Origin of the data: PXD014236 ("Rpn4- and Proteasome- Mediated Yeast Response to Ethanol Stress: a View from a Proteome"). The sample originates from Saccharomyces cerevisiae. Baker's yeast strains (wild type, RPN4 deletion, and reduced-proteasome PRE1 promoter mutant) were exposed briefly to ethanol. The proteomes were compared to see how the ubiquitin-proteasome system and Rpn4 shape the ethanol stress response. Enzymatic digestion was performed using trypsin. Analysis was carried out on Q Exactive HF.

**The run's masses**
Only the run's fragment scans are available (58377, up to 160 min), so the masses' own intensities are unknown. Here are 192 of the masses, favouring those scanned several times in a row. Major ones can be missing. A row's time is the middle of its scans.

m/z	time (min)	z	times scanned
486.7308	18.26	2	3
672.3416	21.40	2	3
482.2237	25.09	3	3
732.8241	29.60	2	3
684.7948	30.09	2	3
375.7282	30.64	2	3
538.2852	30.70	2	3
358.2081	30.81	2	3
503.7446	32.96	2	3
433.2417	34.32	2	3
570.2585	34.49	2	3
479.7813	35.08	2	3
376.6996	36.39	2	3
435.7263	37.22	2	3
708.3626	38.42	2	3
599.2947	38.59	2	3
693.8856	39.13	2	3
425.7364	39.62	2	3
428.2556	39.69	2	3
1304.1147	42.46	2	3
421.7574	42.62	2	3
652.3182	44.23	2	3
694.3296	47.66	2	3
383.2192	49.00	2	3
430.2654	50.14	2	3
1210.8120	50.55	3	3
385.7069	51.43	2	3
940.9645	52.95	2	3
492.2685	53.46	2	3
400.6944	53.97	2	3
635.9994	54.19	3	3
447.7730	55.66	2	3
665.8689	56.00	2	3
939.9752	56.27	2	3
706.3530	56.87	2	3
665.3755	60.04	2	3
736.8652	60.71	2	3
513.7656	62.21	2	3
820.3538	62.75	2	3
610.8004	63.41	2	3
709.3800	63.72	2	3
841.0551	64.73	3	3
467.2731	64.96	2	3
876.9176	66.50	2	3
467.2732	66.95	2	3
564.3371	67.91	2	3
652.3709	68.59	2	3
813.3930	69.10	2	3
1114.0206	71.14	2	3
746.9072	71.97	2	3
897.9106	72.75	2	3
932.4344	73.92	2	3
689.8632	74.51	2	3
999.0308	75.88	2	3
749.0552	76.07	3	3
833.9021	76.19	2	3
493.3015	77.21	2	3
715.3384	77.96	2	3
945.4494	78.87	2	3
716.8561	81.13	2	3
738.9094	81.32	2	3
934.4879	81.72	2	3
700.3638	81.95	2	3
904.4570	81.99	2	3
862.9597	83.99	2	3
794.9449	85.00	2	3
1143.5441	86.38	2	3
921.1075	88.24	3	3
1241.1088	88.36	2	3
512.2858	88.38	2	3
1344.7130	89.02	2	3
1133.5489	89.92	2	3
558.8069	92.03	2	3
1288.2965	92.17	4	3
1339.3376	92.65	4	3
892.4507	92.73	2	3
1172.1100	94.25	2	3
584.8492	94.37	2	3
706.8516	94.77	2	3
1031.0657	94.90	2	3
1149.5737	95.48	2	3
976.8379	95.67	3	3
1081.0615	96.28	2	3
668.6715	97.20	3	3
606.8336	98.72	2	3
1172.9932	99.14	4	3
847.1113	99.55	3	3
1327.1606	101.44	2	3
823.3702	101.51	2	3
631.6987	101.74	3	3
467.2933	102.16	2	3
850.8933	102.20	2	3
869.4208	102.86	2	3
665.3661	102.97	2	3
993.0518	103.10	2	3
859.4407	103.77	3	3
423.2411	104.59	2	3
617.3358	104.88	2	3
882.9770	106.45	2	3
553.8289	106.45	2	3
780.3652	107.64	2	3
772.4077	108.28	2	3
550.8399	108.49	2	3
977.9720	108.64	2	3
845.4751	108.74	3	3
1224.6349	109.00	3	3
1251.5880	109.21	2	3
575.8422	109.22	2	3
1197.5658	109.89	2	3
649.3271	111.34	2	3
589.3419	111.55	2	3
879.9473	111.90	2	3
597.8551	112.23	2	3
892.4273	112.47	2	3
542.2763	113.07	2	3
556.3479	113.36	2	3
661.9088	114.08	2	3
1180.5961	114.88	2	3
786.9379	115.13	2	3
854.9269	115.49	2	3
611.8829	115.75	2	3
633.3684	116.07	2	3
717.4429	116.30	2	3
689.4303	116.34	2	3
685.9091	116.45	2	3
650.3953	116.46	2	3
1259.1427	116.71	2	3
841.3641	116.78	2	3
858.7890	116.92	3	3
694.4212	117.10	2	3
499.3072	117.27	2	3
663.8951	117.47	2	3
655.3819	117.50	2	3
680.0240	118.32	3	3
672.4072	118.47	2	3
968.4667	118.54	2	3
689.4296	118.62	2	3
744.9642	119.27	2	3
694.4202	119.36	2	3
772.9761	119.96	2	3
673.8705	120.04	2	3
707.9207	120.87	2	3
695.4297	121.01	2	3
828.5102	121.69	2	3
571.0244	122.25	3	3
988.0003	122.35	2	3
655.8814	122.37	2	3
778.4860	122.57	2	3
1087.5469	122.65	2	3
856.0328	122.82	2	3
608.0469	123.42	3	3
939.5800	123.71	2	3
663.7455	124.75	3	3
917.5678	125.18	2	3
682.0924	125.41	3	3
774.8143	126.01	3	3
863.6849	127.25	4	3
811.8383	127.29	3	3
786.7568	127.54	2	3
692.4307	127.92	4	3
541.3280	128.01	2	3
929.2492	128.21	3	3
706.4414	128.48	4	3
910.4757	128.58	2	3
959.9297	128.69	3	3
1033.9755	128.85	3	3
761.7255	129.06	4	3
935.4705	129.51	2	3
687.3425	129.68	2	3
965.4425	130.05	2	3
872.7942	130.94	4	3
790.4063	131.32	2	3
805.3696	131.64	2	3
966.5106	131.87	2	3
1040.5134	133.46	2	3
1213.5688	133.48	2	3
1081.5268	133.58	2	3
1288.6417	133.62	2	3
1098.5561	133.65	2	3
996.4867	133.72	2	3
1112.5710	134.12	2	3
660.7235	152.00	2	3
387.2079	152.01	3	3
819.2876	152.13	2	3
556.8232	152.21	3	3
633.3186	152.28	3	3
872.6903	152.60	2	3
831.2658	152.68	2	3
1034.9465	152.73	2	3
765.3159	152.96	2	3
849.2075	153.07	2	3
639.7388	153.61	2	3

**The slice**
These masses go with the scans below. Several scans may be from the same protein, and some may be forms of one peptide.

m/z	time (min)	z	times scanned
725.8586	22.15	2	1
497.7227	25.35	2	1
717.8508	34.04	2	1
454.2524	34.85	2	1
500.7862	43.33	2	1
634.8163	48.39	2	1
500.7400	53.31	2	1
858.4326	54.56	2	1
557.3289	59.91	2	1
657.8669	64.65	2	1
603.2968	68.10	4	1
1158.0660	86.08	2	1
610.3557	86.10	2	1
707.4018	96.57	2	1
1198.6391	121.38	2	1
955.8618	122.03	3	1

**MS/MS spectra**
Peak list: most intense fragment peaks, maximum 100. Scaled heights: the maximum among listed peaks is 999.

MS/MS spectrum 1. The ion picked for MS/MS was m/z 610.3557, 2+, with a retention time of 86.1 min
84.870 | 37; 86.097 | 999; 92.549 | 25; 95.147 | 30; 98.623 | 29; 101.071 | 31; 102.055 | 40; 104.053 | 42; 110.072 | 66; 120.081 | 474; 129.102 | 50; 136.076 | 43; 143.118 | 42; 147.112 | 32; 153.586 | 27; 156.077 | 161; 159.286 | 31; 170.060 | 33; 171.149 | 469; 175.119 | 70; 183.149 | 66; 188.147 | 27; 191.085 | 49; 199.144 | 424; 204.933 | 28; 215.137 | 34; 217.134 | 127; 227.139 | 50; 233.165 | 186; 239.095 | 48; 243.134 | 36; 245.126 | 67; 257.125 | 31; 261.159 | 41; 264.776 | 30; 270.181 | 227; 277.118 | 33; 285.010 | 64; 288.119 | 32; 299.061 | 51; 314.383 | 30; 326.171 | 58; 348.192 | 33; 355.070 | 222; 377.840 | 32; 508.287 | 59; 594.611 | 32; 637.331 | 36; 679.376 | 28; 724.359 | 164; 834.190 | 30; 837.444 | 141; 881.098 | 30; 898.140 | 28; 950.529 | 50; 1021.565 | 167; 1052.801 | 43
Labelled peaks: 175.119 -> y1 +R; 508.287 -> y4 +FVS; 637.331 -> y5 +E; 724.359 -> y6 +S; 837.444 -> y7 +L; 950.529 -> y8 +L; 1021.565 -> y9 +A; 199.144 -> b2 +VV; 270.181 -> b3 +A; 245.126 -> y2-NH3; 171.149 -> a2; 277.118 -> int. EF; 86.097 -> Imm-L/I; 102.055 -> Imm-E; 120.081 -> Imm-F
First choice: VVALLSEFVSR
Probability correct: 0.99
Other possibilities: none

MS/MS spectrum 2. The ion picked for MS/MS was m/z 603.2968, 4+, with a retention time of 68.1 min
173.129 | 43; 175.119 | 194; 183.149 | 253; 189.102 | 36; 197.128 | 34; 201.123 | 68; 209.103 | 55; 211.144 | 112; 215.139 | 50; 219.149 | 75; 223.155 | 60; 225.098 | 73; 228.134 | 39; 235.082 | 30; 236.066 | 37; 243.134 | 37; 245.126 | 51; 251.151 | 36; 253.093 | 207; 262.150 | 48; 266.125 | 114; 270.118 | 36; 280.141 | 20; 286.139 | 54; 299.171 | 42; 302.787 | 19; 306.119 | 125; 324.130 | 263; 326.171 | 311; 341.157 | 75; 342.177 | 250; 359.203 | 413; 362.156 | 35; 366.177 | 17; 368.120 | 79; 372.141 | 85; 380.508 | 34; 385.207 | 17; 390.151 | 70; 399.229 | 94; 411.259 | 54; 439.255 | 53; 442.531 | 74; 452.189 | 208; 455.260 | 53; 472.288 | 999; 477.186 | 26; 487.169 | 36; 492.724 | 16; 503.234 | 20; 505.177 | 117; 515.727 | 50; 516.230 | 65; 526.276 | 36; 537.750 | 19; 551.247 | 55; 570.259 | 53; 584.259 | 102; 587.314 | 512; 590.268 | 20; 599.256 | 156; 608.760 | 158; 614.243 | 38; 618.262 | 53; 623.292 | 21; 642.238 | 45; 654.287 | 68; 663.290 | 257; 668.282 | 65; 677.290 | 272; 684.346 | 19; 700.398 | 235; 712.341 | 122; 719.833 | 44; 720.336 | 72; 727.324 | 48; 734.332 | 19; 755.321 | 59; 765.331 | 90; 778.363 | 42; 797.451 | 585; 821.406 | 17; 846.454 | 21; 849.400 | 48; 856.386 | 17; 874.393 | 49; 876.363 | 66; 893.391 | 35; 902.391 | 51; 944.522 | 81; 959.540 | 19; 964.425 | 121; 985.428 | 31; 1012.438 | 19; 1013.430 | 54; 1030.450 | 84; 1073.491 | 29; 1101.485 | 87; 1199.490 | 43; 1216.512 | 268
Labelled peaks: 175.119 -> y1 +R; 262.150 -> y2 +S; 359.203 -> y3 +P; 472.288 -> y4 +L; 587.314 -> y5 +D; 700.398 -> y6 +L; 797.451 -> y7 +P; 399.229 -> y7 2+; 944.522 -> y8 +F; 324.130 -> b3 +DAH; 452.189 -> b4 +Q; 599.256 -> b5 +F; 712.341 -> b6 +L; 849.400 -> b7 +H; 964.425 -> b8 +D; 1101.485 -> b9 +H; 551.247 -> b9 2+; 1216.512 -> b10 +D; 608.760 -> b10 2+; 677.290 -> b11 2+ +H; 245.126 -> y2-NH3; 342.177 -> y3-NH3; 455.260 -> y4-NH3; 228.134 -> y4-NH3 2+; 306.119 -> b3-H2O; 1199.490 -> b10-NH3; 668.282 -> b11-H2O 2+; 684.346 -> a6; 821.406 -> a7; 1073.491 -> a9; 183.149 -> int. PL-CO; 209.103 -> int. AH; 211.144 -> int. PL; 223.155 -> int. LH-CO; 225.098 -> int. HD-CO; 251.151 -> int. LH; 253.093 -> int. HD; 266.125 -> int. HQ; 326.171 -> int. PLD; 366.177 -> int. LHD; 368.120 -> int. DHD; 390.151 -> int. HDH; 439.255 -> int. PLDL; 503.234 -> int. LHDH; 505.177 -> int. HDHD; 526.276 -> int. HQFL
First choice: DAHQFLHDHDHIFPLDLPSR
Probability correct: 0.95
Other possibilities: none

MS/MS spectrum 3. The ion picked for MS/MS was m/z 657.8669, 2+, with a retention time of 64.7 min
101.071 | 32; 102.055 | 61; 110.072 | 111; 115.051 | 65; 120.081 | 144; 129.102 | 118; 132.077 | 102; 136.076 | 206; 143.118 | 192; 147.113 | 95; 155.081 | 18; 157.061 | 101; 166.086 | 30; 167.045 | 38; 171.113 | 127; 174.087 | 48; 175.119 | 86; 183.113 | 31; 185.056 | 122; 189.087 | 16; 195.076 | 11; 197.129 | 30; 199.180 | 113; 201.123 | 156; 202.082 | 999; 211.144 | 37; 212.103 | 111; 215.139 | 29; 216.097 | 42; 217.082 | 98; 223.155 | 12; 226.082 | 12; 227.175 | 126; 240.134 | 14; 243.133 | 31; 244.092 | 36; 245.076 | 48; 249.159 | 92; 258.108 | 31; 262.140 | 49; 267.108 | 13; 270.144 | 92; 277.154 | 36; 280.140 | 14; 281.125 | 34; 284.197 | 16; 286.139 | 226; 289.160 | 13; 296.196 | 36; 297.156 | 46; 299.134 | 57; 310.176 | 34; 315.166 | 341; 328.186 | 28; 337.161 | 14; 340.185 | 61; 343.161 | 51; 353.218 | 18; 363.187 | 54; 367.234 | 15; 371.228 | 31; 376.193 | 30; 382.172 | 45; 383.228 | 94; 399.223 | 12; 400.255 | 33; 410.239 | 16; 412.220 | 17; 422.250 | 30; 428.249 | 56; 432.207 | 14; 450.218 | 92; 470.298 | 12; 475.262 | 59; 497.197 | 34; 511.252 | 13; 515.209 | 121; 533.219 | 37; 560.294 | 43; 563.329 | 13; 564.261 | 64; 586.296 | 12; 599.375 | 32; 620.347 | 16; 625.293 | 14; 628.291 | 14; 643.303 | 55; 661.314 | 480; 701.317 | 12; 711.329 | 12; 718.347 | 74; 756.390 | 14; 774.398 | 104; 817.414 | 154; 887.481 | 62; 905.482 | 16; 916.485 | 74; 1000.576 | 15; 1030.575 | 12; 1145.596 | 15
Labelled peaks: 147.113 -> y1 +K; 262.140 -> y2 +D; 363.187 -> y3 +T; 450.218 -> y4 +S; 564.261 -> y5 +N; 661.314 -> y6 +P; 774.398 -> y7 +L; 887.481 -> y8 +L; 202.082 -> b2 +SN; 315.166 -> b3 +L; 428.249 -> b4 +I; 129.102 -> y1-H2O; 432.207 -> y4-H2O; 643.303 -> y6-H2O; 756.390 -> y7-H2O; 185.056 -> b2-NH3; 297.156 -> b3-H2O; 410.239 -> b4-H2O; 174.087 -> a2; 400.255 -> a4; 281.125 -> int. PNS-H2O; 299.134 -> int. PNS; 412.220 -> int. LPNS; 515.209 -> int. PNSTD
First choice: SNLILLPNSTDK
Probability correct: 0.99
Other possibilities: none

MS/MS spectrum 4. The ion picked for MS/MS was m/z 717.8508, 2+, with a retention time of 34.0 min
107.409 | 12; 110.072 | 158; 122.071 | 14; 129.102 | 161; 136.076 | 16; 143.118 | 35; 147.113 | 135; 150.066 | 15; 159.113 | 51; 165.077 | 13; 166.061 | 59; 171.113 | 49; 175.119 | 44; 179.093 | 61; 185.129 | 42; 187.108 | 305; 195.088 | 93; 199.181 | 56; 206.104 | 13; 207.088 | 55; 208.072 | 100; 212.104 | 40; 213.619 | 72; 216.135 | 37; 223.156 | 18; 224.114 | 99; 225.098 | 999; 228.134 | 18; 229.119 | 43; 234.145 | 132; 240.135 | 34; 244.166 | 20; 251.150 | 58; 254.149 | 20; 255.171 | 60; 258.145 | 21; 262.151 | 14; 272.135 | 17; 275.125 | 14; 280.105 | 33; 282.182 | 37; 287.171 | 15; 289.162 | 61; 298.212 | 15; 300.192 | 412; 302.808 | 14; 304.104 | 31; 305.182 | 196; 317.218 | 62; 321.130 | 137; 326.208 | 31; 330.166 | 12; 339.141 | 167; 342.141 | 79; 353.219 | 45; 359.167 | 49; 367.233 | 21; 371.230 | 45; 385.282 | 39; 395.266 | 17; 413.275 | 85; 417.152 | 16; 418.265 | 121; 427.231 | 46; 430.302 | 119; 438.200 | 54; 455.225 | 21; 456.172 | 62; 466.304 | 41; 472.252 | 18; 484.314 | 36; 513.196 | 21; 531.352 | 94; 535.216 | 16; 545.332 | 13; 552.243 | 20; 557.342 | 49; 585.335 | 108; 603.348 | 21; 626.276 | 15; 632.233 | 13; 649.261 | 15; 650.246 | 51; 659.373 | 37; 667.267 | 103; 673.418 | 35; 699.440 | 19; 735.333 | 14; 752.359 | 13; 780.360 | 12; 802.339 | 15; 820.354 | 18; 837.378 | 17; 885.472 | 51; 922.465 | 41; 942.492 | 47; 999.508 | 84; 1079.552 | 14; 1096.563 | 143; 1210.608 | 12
Labelled peaks: 147.113 -> y1 +K; 317.218 -> y3 +GI; 430.302 -> y4 +L; 545.332 -> y5 +D; 659.373 -> y6 +N; 885.472 -> y8 +PE; 942.492 -> y9 +G; 999.508 -> y10 +G; 1096.563 -> y11 +P; 1210.608 -> y12 +N; 225.098 -> b2 +SH; 339.141 -> b3 +N; 129.102 -> y1-H2O; 300.192 -> y3-NH3; 413.275 -> y4-NH3; 207.088 -> b2-H2O; 321.130 -> b3-H2O; 143.118 -> int. LG-CO; 171.113 -> int. LG; 212.104 -> int. NP; 229.119 -> int. DL; 438.200 -> int. PGGPE; 456.172 -> int. PEND; 552.243 -> int. PGGPEN; 626.276 -> int. PENDLG; 110.072 -> Imm-H
First choice: SHNPGGPENDLGIK
Probability correct: 0.99
Other possibilities: none

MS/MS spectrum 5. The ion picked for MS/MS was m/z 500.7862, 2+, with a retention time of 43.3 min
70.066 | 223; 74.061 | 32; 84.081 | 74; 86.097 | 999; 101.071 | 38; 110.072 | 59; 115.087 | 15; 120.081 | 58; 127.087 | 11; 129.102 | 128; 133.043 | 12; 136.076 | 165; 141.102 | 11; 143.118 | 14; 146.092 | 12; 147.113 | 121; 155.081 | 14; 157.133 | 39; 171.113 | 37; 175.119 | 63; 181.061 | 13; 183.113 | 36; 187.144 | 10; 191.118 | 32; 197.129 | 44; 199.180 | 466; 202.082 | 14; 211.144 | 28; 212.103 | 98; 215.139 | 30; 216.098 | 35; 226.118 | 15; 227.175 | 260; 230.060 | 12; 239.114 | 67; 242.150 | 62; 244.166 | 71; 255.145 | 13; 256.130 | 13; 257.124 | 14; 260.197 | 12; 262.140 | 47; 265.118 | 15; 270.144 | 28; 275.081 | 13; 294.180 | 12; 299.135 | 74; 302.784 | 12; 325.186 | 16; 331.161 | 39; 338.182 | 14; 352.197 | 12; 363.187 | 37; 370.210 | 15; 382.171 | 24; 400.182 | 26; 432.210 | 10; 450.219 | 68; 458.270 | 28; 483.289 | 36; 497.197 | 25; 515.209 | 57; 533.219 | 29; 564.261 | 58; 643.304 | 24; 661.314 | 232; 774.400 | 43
Against scan 3, the neutral mass is about 314.16 Da lighter. Shared peaks include scan 3's y1, y2, y3, y4, y5, y6 and y7.
Labelled peaks: 147.113 -> y1 +K; 262.140 -> y2 +D; 363.187 -> y3 +T; 450.219 -> y4 +S; 564.261 -> y5 +N; 661.314 -> y6 +P; 331.161 -> y6 2+; 774.400 -> y7 +L; 227.175 -> b2 +IL; 129.102 -> y1-H2O; 432.210 -> y4-H2O; 643.304 -> y6-H2O; 199.180 -> a2; 202.082 -> int. NS; 211.144 -> int. LP; 212.103 -> int. PN; 299.135 -> int. PNS; 325.186 -> int. LPN; 400.182 -> int. PNST; 515.209 -> int. PNSTD; 70.066 -> Imm-P; 74.061 -> Imm-T; 84.081 -> Imm-K-NH3; 86.097 -> Imm-L/I
First choice: ILLPNSTDK
Probability correct: 0.99
Other possibilities: none

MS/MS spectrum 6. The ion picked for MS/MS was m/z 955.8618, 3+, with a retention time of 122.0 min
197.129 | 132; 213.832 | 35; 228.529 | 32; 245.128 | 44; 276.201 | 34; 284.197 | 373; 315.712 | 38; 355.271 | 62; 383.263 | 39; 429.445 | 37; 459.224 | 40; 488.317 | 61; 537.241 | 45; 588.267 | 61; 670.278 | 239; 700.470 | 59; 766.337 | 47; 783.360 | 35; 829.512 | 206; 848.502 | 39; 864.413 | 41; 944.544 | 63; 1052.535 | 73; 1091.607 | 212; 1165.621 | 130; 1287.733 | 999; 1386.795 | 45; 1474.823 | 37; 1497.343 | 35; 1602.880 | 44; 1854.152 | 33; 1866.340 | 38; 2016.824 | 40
Labelled peaks: 488.317 -> y4; 700.470 -> y6 +IV; 829.512 -> y7 +E; 944.544 -> y8 +D; 1091.607 -> y9 +F; 1287.733 -> y11 +PV; 1386.795 -> y12 +V; 284.197 -> b3 +LAV; 383.263 -> b4 +V; 1052.535 -> b11; 1165.621 -> b12 +L; 355.271 -> a4; 197.129 -> int. VP; 459.224 -> int. PVFD; 588.267 -> int. PVFDE
First choice: LAVVPQGGNTDLVGASVPVFDEIVLSLR
Probability correct: 0.90
Other possibilities: none

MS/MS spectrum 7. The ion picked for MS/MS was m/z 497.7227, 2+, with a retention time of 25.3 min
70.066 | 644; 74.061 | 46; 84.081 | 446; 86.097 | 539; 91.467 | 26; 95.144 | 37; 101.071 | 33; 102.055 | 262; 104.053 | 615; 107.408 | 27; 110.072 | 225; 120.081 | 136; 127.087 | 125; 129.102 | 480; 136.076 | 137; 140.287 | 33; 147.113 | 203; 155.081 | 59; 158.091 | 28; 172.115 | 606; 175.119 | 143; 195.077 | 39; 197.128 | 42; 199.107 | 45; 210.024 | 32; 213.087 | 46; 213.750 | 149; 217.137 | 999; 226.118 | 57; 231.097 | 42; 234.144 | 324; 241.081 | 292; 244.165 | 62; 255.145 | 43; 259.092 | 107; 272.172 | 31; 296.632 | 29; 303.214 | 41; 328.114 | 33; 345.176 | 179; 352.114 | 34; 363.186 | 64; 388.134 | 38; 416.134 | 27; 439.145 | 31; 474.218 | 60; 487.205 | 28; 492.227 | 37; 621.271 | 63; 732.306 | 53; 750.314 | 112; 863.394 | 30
Labelled peaks: 147.113 -> y1 +K; 234.144 -> y2 +S; 363.186 -> y3 +E; 492.227 -> y4 +E; 621.271 -> y5 +E; 750.314 -> y6 +E; 863.394 -> y7 +L; 129.102 -> y1-H2O; 345.176 -> y3-H2O; 474.218 -> y4-H2O; 732.306 -> y6-H2O; 217.137 -> a2; 231.097 -> int. EE-CO; 241.081 -> int. EE-H2O; 259.092 -> int. EE; 388.134 -> int. EEE; 84.081 -> Imm-K-NH3; 86.097 -> Imm-L/I; 102.055 -> Imm-E; 104.053 -> Imm-M
First choice: MLEEEESK
Probability correct: 0.99
Other possibilities: none

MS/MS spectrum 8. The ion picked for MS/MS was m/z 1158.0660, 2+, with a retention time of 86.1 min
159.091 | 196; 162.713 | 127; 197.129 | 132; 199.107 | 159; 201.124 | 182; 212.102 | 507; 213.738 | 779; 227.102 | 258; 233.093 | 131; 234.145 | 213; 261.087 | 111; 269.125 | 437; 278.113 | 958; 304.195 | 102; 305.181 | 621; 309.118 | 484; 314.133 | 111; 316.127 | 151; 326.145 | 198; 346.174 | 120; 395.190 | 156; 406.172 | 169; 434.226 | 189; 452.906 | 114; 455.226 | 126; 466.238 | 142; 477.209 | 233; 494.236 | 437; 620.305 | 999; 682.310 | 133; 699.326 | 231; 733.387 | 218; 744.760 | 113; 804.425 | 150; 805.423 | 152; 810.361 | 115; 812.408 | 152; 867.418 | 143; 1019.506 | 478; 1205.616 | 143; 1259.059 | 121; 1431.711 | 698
Labelled peaks: 234.145 -> y2 +SK; 305.181 -> y3 +A; 434.226 -> y4 +E; 620.305 -> y5 +W; 733.387 -> y6 +I; 804.425 -> y7 +A; 1019.506 -> y9 +TN; 1205.616 -> y11 +SV; 1431.711 -> y13 +PE; 278.113 -> b2 +YN; 261.087 -> b2-NH3; 199.107 -> int. PE-CO; 201.124 -> int. VT; 212.102 -> int. PN; 227.102 -> int. PE; 269.125 -> int. PNG; 314.133 -> int. PES; 316.127 -> int. WE; 326.145 -> int. PNGG; 395.190 -> int. PAPE; 494.236 -> int. PNGGPA; 159.091 -> Imm-W; 805.423 -> y7 13C
First choice: YNLPNGGPAPESVTNAIWEASK
Probability correct: 0.90
Other possibilities: none

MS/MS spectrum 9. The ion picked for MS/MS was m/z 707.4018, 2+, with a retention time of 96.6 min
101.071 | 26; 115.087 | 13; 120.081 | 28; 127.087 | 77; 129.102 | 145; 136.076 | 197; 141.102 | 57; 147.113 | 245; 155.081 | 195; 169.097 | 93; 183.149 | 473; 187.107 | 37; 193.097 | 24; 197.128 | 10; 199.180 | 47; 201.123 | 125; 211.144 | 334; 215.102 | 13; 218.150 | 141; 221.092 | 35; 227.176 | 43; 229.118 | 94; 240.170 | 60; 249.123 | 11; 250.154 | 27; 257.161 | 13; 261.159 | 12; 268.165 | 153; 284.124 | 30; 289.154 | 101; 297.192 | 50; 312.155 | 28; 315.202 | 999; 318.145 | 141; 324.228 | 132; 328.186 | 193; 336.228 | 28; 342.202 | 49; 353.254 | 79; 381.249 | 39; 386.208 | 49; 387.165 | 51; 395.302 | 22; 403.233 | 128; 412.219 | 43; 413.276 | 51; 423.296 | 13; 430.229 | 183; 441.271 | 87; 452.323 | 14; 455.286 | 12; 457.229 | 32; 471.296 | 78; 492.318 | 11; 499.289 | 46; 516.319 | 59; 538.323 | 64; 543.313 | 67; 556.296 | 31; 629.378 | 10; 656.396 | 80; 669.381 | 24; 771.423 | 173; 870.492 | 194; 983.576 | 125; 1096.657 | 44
Labelled peaks: 147.113 -> y1 +K; 218.150 -> y2 +A; 315.202 -> y3 +P; 430.229 -> y4 +D; 543.313 -> y5 +I; 656.396 -> y6 +I; 771.423 -> y7 +D; 870.492 -> y8 +V; 983.576 -> y9 +L; 1096.657 -> y10 +L; 221.092 -> b2 +YG; 318.145 -> b3 +P; 129.102 -> y1-H2O; 201.123 -> y2-NH3; 297.192 -> y3-H2O; 412.219 -> y4-H2O; 193.097 -> a2; 127.087 -> int. GP-CO; 141.102 -> int. PA-CO; 155.081 -> int. GP; 169.097 -> int. PA; 183.149 -> int. PL-CO; 187.107 -> int. VD-CO; 199.180 -> int. LL-CO; 211.144 -> int. PL; 215.102 -> int. VD; 227.176 -> int. LL; 229.118 -> int. DI; 268.165 -> int. GPL; 284.124 -> int. DPA; 324.228 -> int. PLL; 328.186 -> int. LVD; 342.202 -> int. DII; 381.249 -> int. GPLL; 423.296 -> int. PLLV; 441.271 -> int. LLVD; 457.229 -> int. DIID; 538.323 -> int. PLLVD; 136.076 -> Imm-Y
First choice: YGPLLVDIIDPAK
Probability correct: 0.99
Other possibilities: none

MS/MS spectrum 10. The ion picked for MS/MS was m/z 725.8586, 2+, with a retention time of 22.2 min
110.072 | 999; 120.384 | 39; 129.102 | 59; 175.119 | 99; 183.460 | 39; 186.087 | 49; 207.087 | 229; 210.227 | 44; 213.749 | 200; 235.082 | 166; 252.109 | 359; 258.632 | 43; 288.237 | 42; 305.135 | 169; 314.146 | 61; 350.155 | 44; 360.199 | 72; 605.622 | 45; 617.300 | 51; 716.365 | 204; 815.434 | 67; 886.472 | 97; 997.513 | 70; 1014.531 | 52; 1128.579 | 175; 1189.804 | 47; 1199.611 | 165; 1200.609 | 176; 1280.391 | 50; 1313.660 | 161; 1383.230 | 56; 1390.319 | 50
Labelled peaks: 175.119 -> y1 +R; 360.199 -> y3 +AN; 617.300 -> y5 +QE; 716.365 -> y6 +V; 815.434 -> y7 +V; 886.472 -> y8 +A; 1014.531 -> y9 +Q; 1128.579 -> y10 +N; 1199.611 -> y11 +A; 1313.660 -> y12 +N; 252.109 -> b2 +HN; 997.513 -> y9-NH3; 235.082 -> b2-NH3; 305.135 -> b3-H2O; 186.087 -> int. NA; 314.146 -> int. ANQ; 110.072 -> Imm-H; 1200.609 -> y11 13C
First choice: HNANQAVVQEANR
Probability correct: 0.99
Other possibilities: none

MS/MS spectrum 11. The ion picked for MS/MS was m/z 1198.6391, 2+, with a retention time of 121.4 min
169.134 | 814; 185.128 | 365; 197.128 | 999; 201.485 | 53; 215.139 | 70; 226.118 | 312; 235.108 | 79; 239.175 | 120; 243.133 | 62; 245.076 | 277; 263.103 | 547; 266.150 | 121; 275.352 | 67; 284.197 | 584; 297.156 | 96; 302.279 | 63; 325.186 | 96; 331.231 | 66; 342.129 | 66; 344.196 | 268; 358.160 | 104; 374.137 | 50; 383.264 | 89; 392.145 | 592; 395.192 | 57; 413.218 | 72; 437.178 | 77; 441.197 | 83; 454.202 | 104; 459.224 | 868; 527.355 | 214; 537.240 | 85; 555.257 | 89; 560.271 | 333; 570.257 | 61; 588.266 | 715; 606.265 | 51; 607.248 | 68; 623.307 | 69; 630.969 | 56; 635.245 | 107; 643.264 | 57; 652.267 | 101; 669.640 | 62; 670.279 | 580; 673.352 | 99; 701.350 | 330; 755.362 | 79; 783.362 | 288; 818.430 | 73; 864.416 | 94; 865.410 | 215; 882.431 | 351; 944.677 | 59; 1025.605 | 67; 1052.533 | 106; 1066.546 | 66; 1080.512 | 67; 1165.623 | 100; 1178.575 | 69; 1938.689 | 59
Against scan 6, this peptide measures about 469.30 Da lighter. Recurring here: that scan's b3, b4, b11 and b12. Moved by the same mass: that scan's y11 to 818.430 (y7 here).
Labelled peaks: 818.430 -> y7; 185.128 -> b2 +LA; 284.197 -> b3 +V; 383.264 -> b4 +V; 1052.533 -> b11; 1165.623 -> b12 +L
First choice: LAVVPQGGNTDLVGASVPVFDEIV
Probability correct: 0.80
Other possibilities: something unlisted (0.20)

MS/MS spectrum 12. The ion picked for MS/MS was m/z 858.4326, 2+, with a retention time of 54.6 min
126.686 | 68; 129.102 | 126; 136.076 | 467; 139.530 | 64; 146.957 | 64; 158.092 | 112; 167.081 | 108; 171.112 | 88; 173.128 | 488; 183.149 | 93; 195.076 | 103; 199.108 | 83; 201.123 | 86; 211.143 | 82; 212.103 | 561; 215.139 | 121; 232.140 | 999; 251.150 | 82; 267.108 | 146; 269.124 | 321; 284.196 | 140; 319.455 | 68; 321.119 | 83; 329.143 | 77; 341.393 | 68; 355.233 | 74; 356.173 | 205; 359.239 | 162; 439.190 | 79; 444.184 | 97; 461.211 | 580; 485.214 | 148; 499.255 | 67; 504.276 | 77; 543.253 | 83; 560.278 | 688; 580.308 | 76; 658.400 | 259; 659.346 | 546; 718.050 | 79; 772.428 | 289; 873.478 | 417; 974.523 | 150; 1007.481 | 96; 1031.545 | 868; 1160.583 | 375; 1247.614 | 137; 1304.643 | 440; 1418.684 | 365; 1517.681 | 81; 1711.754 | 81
Labelled peaks: 232.140 -> y2 +GR; 461.211 -> y5 +GGD; 560.278 -> y6 +V; 659.346 -> y7 +V; 772.428 -> y8 +L; 873.478 -> y9 +T; 974.523 -> y10 +T; 1031.545 -> y11 +G; 1160.583 -> y12 +E; 1247.614 -> y13 +S; 1304.643 -> y14 +G; 1418.684 -> y15 +N; 201.123 -> b2 +SI; 158.092 -> y1-NH3; 444.184 -> y5-NH3; 543.253 -> y6-NH3; 173.128 -> a2; 183.149 -> int. IP-CO; 211.143 -> int. IP; 212.103 -> int. PN; 215.139 -> int. TL; 269.124 -> int. PNG; 329.143 -> int. VGGD
First choice: SIPNGSEGTTLVVGGDGR
Probability correct: 0.99
Other possibilities: none

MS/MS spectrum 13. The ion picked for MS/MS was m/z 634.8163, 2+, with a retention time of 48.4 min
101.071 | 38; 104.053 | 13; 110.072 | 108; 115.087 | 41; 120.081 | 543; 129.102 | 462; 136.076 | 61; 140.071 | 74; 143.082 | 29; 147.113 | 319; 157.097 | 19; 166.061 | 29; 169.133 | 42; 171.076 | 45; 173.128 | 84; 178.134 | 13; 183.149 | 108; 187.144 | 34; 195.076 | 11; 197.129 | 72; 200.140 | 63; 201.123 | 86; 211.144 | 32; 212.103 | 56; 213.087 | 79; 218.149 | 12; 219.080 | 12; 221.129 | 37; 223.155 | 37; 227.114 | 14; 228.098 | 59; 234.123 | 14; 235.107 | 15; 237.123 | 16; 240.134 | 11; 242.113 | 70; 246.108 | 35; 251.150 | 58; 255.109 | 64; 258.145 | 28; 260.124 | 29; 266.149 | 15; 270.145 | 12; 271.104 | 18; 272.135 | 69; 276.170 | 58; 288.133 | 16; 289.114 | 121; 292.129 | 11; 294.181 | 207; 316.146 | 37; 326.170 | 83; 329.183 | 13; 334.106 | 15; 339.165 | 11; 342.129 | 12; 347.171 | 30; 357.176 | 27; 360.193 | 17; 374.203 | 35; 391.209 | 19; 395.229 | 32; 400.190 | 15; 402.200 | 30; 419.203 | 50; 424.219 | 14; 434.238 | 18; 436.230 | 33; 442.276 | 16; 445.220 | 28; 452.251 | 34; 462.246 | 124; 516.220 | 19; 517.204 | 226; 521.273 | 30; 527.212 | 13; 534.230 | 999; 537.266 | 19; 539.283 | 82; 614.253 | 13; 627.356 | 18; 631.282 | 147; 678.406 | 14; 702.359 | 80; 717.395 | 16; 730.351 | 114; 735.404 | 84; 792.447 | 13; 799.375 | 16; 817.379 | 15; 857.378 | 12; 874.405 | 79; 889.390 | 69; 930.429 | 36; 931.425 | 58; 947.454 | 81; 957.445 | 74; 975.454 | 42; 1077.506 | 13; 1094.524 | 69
Labelled peaks: 147.113 -> y1 +K; 294.181 -> y2 +F; 395.229 -> y3 +T; 452.251 -> y4 +G; 539.283 -> y5 +S; 270.145 -> y5 2+; 735.404 -> y7 +PV; 272.135 -> b2 +RD; 419.203 -> b3 +F; 534.230 -> b4 +D; 631.282 -> b5 +P; 316.146 -> b5 2+; 730.351 -> b6 +V; 817.379 -> b7 +S; 874.405 -> b8 +G; 975.454 -> b9 +T; 129.102 -> y1-H2O; 276.170 -> y2-H2O; 434.238 -> y4-H2O; 521.273 -> y5-H2O; 717.395 -> y7-H2O; 1094.524 -> y10-H2O; 255.109 -> b2-NH3; 516.220 -> b4-H2O; 517.204 -> b4-NH3; 614.253 -> b5-NH3; 799.375 -> b7-H2O; 400.190 -> b7-H2O 2+; 857.378 -> b8-NH3; 957.445 -> b9-H2O; 391.209 -> a3; 702.359 -> a6; 947.454 -> a9; 169.133 -> int. PV-CO; 197.129 -> int. PV; 213.087 -> int. DP; 228.098 -> int. SGT-H2O; 246.108 -> int. SGT; 120.081 -> Imm-F
First choice: RDFDPVSGTFK
Probability correct: 0.99
Other possibilities: none

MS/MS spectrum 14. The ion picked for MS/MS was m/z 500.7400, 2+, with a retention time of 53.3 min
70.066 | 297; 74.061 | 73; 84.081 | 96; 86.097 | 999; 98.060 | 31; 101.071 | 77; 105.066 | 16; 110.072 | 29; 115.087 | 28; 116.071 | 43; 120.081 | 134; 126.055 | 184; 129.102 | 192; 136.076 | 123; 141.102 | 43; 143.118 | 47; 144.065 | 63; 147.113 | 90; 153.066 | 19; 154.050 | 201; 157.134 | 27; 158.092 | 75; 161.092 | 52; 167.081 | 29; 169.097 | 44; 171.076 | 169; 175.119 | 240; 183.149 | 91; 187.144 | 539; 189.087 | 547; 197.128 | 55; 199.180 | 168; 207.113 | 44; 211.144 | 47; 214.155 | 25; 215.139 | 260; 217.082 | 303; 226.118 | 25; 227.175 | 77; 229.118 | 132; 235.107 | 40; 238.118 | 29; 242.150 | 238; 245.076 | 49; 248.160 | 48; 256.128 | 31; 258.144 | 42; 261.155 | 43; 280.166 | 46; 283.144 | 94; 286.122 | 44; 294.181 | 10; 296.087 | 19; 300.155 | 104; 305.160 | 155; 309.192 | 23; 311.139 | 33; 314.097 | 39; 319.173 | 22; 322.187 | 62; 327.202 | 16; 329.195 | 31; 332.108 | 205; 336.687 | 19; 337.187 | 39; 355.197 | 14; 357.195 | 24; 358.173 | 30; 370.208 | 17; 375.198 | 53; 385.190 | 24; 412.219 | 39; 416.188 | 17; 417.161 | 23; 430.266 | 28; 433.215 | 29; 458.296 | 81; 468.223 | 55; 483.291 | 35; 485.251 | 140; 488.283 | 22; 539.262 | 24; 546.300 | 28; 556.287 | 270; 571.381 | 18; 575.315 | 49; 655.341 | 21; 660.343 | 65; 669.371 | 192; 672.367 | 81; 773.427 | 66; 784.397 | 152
Labelled peaks: 175.119 -> y1 +R; 322.187 -> y2 +F; 485.251 -> y3 +Y; 556.287 -> y4 +A; 669.371 -> y5 +L; 784.397 -> y6 +D; 217.082 -> b2 +SE; 332.108 -> b3 +D; 158.092 -> y1-NH3; 305.160 -> y2-NH3; 468.223 -> y3-NH3; 539.262 -> y4-NH3; 314.097 -> b3-H2O; 189.087 -> a2; 207.113 -> int. AY-CO; 229.118 -> int. DL; 235.107 -> int. AY; 245.076 -> int. ED; 283.144 -> int. YF-CO; 300.155 -> int. DLA; 311.139 -> int. YF; 86.097 -> Imm-L/I; 120.081 -> Imm-F; 136.076 -> Imm-Y
First choice: SEDLAYFR
Probability correct: 0.99
Other possibilities: none

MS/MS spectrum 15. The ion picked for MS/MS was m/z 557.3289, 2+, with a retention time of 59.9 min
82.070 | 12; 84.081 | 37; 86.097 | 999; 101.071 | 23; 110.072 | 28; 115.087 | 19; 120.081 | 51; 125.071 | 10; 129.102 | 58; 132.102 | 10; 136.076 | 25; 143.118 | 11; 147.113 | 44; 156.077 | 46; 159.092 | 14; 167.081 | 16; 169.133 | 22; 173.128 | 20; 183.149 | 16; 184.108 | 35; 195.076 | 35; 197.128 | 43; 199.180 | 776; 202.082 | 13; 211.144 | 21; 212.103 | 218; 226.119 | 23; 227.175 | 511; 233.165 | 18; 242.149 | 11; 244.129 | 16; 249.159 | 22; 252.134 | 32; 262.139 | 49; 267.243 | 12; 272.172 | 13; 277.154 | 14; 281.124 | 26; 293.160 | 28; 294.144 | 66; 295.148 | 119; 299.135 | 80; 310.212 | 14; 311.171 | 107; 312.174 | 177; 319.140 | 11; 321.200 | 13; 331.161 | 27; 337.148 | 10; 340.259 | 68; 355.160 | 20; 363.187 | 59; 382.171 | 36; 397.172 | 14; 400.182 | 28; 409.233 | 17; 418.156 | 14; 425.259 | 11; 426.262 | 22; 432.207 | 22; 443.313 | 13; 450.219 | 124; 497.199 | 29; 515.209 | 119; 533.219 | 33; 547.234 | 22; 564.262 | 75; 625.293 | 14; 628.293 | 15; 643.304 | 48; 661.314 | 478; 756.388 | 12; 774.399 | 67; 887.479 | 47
Against scan 5, this peptide measures about 113.09 Da heavier. Shared peaks include scan 5's y1, y2, y3, y4, y5, y6, y6 2+ and y7.
Labelled peaks: 147.113 -> y1 +K; 262.139 -> y2 +D; 363.187 -> y3 +T; 450.219 -> y4 +S; 564.262 -> y5 +N; 661.314 -> y6 +P; 331.161 -> y6 2+; 774.399 -> y7 +L; 887.479 -> y8 +L; 227.175 -> b2 +LI; 340.259 -> b3 +L; 129.102 -> y1-H2O; 244.129 -> y2-H2O; 432.207 -> y4-H2O; 547.234 -> y5-NH3; 643.304 -> y6-H2O; 756.388 -> y7-H2O; 199.180 -> a2; 183.149 -> int. LP-CO; 184.108 -> int. PN-CO; 202.082 -> int. NS; 211.144 -> int. LP; 212.103 -> int. PN; 281.124 -> int. PNS-H2O; 299.135 -> int. PNS; 400.182 -> int. PNST; 418.156 -> int. NSTD; 515.209 -> int. PNSTD; 84.081 -> Imm-K-NH3; 86.097 -> Imm-L/I
First choice: LILLPNSTDK
Probability correct: 0.99
Other possibilities: none

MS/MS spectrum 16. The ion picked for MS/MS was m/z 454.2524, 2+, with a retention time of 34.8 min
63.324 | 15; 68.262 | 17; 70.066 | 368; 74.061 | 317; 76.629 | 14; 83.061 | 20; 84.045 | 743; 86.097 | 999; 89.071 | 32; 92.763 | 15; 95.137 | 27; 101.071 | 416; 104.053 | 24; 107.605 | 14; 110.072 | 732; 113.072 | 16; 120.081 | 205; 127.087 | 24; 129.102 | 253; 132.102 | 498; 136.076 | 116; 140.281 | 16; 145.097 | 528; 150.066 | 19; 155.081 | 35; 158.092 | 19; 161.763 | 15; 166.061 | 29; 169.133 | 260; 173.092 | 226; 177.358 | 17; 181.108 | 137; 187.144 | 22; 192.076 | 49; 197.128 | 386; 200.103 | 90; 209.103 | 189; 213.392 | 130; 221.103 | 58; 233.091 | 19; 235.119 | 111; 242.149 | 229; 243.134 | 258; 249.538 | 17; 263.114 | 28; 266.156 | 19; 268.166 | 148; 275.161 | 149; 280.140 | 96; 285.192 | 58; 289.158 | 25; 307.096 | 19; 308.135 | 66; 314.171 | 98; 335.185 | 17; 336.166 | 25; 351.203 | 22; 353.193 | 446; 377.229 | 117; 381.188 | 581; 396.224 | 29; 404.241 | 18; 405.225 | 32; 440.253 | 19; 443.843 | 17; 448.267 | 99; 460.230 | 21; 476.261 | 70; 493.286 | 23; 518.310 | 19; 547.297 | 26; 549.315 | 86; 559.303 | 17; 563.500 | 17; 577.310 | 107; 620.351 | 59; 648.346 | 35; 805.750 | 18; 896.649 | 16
Labelled peaks: 132.102 -> y1 +L; 173.092 -> b2 +TA; 381.188 -> b4 +AH; 577.310 -> b6 +PV; 289.158 -> b6 2+; 648.346 -> b7 +A; 242.149 -> y2-H2O; 243.134 -> y2-NH3; 314.171 -> y3-NH3; 155.081 -> b2-H2O; 460.230 -> b5-H2O; 559.303 -> b6-H2O; 74.061 -> a1; 145.097 -> a2; 353.193 -> a4; 549.315 -> a6; 620.351 -> a7; 169.133 -> int. PV-CO; 181.108 -> int. AH-CO; 197.128 -> int. PV; 200.103 -> int. AQ; 209.103 -> int. AH; 235.119 -> int. HP; 268.166 -> int. PVA; 280.140 -> int. AAH; 396.224 -> int. PVAQ; 405.225 -> int. AHPV; 70.066 -> Imm-P; 84.045 -> Imm-Q-NH3; 86.097 -> Imm-L/I; 101.071 -> Imm-Q; 110.072 -> Imm-H
First choice: TAAHPVAQL
Probability correct: 0.95
Other possibilities: none

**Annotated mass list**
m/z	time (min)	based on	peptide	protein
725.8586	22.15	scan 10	HNANQAVVQEANR	DOT5
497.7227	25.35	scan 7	MLEEEESK	DOT5
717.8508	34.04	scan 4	SHNPGGPENDLGIK	PGM1
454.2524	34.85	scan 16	TAAHPVAQL	DLD3
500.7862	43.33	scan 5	ILLPNSTDK	DLD3
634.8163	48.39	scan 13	RDFDPVSGTFK	DLD3
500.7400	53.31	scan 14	SEDLAYFR	DLD3
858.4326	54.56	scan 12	SIPNGSEGTTLVVGGDGR	PGM1
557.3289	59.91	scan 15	LILLPNSTDK	DLD3
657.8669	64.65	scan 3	SNLILLPNSTDK	DLD3
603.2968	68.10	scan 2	DAHQFLHDHDHIFPLDLPSR	DLD3
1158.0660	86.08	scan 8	YNLPNGGPAPESVTNAIWEASK	PGM1
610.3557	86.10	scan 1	VVALLSEFVSR	PGM1
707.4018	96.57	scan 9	YGPLLVDIIDPAK	PGM1
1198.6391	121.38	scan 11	LAVVPQGGNTDLVGASVPVFDEIV (uncertain)	DLD3, if the peptide is right
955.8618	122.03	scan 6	LAVVPQGGNTDLVGASVPVFDEIVLSLR	DLD3

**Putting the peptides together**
- Scans 1, 4, 8, 9 and 12: 5 peptides of Phosphoglucomutase 1 (PGM1, P33401). These scans cover residues 47-64, 120-155, 180-192 and 451-461 of its 570 residues.
- Scans 2, 3, 5, 6, 13, 14, 15 and 16: 8 peptides of D-2-hydroxyglutarate--pyruvate transhydrogenase DLD3 (DLD3, P39976). These scans cover residues 2-10, 29-36, 68-79, 92-119, 125-135 and 144-163 of its 496 residues. Scan 11 may belong here too.
- Scans 7 and 10: 2 peptides of Peroxiredoxin DOT5 (DOT5, P40553). These scans cover residues 17-24 and 44-56 of its 215 residues.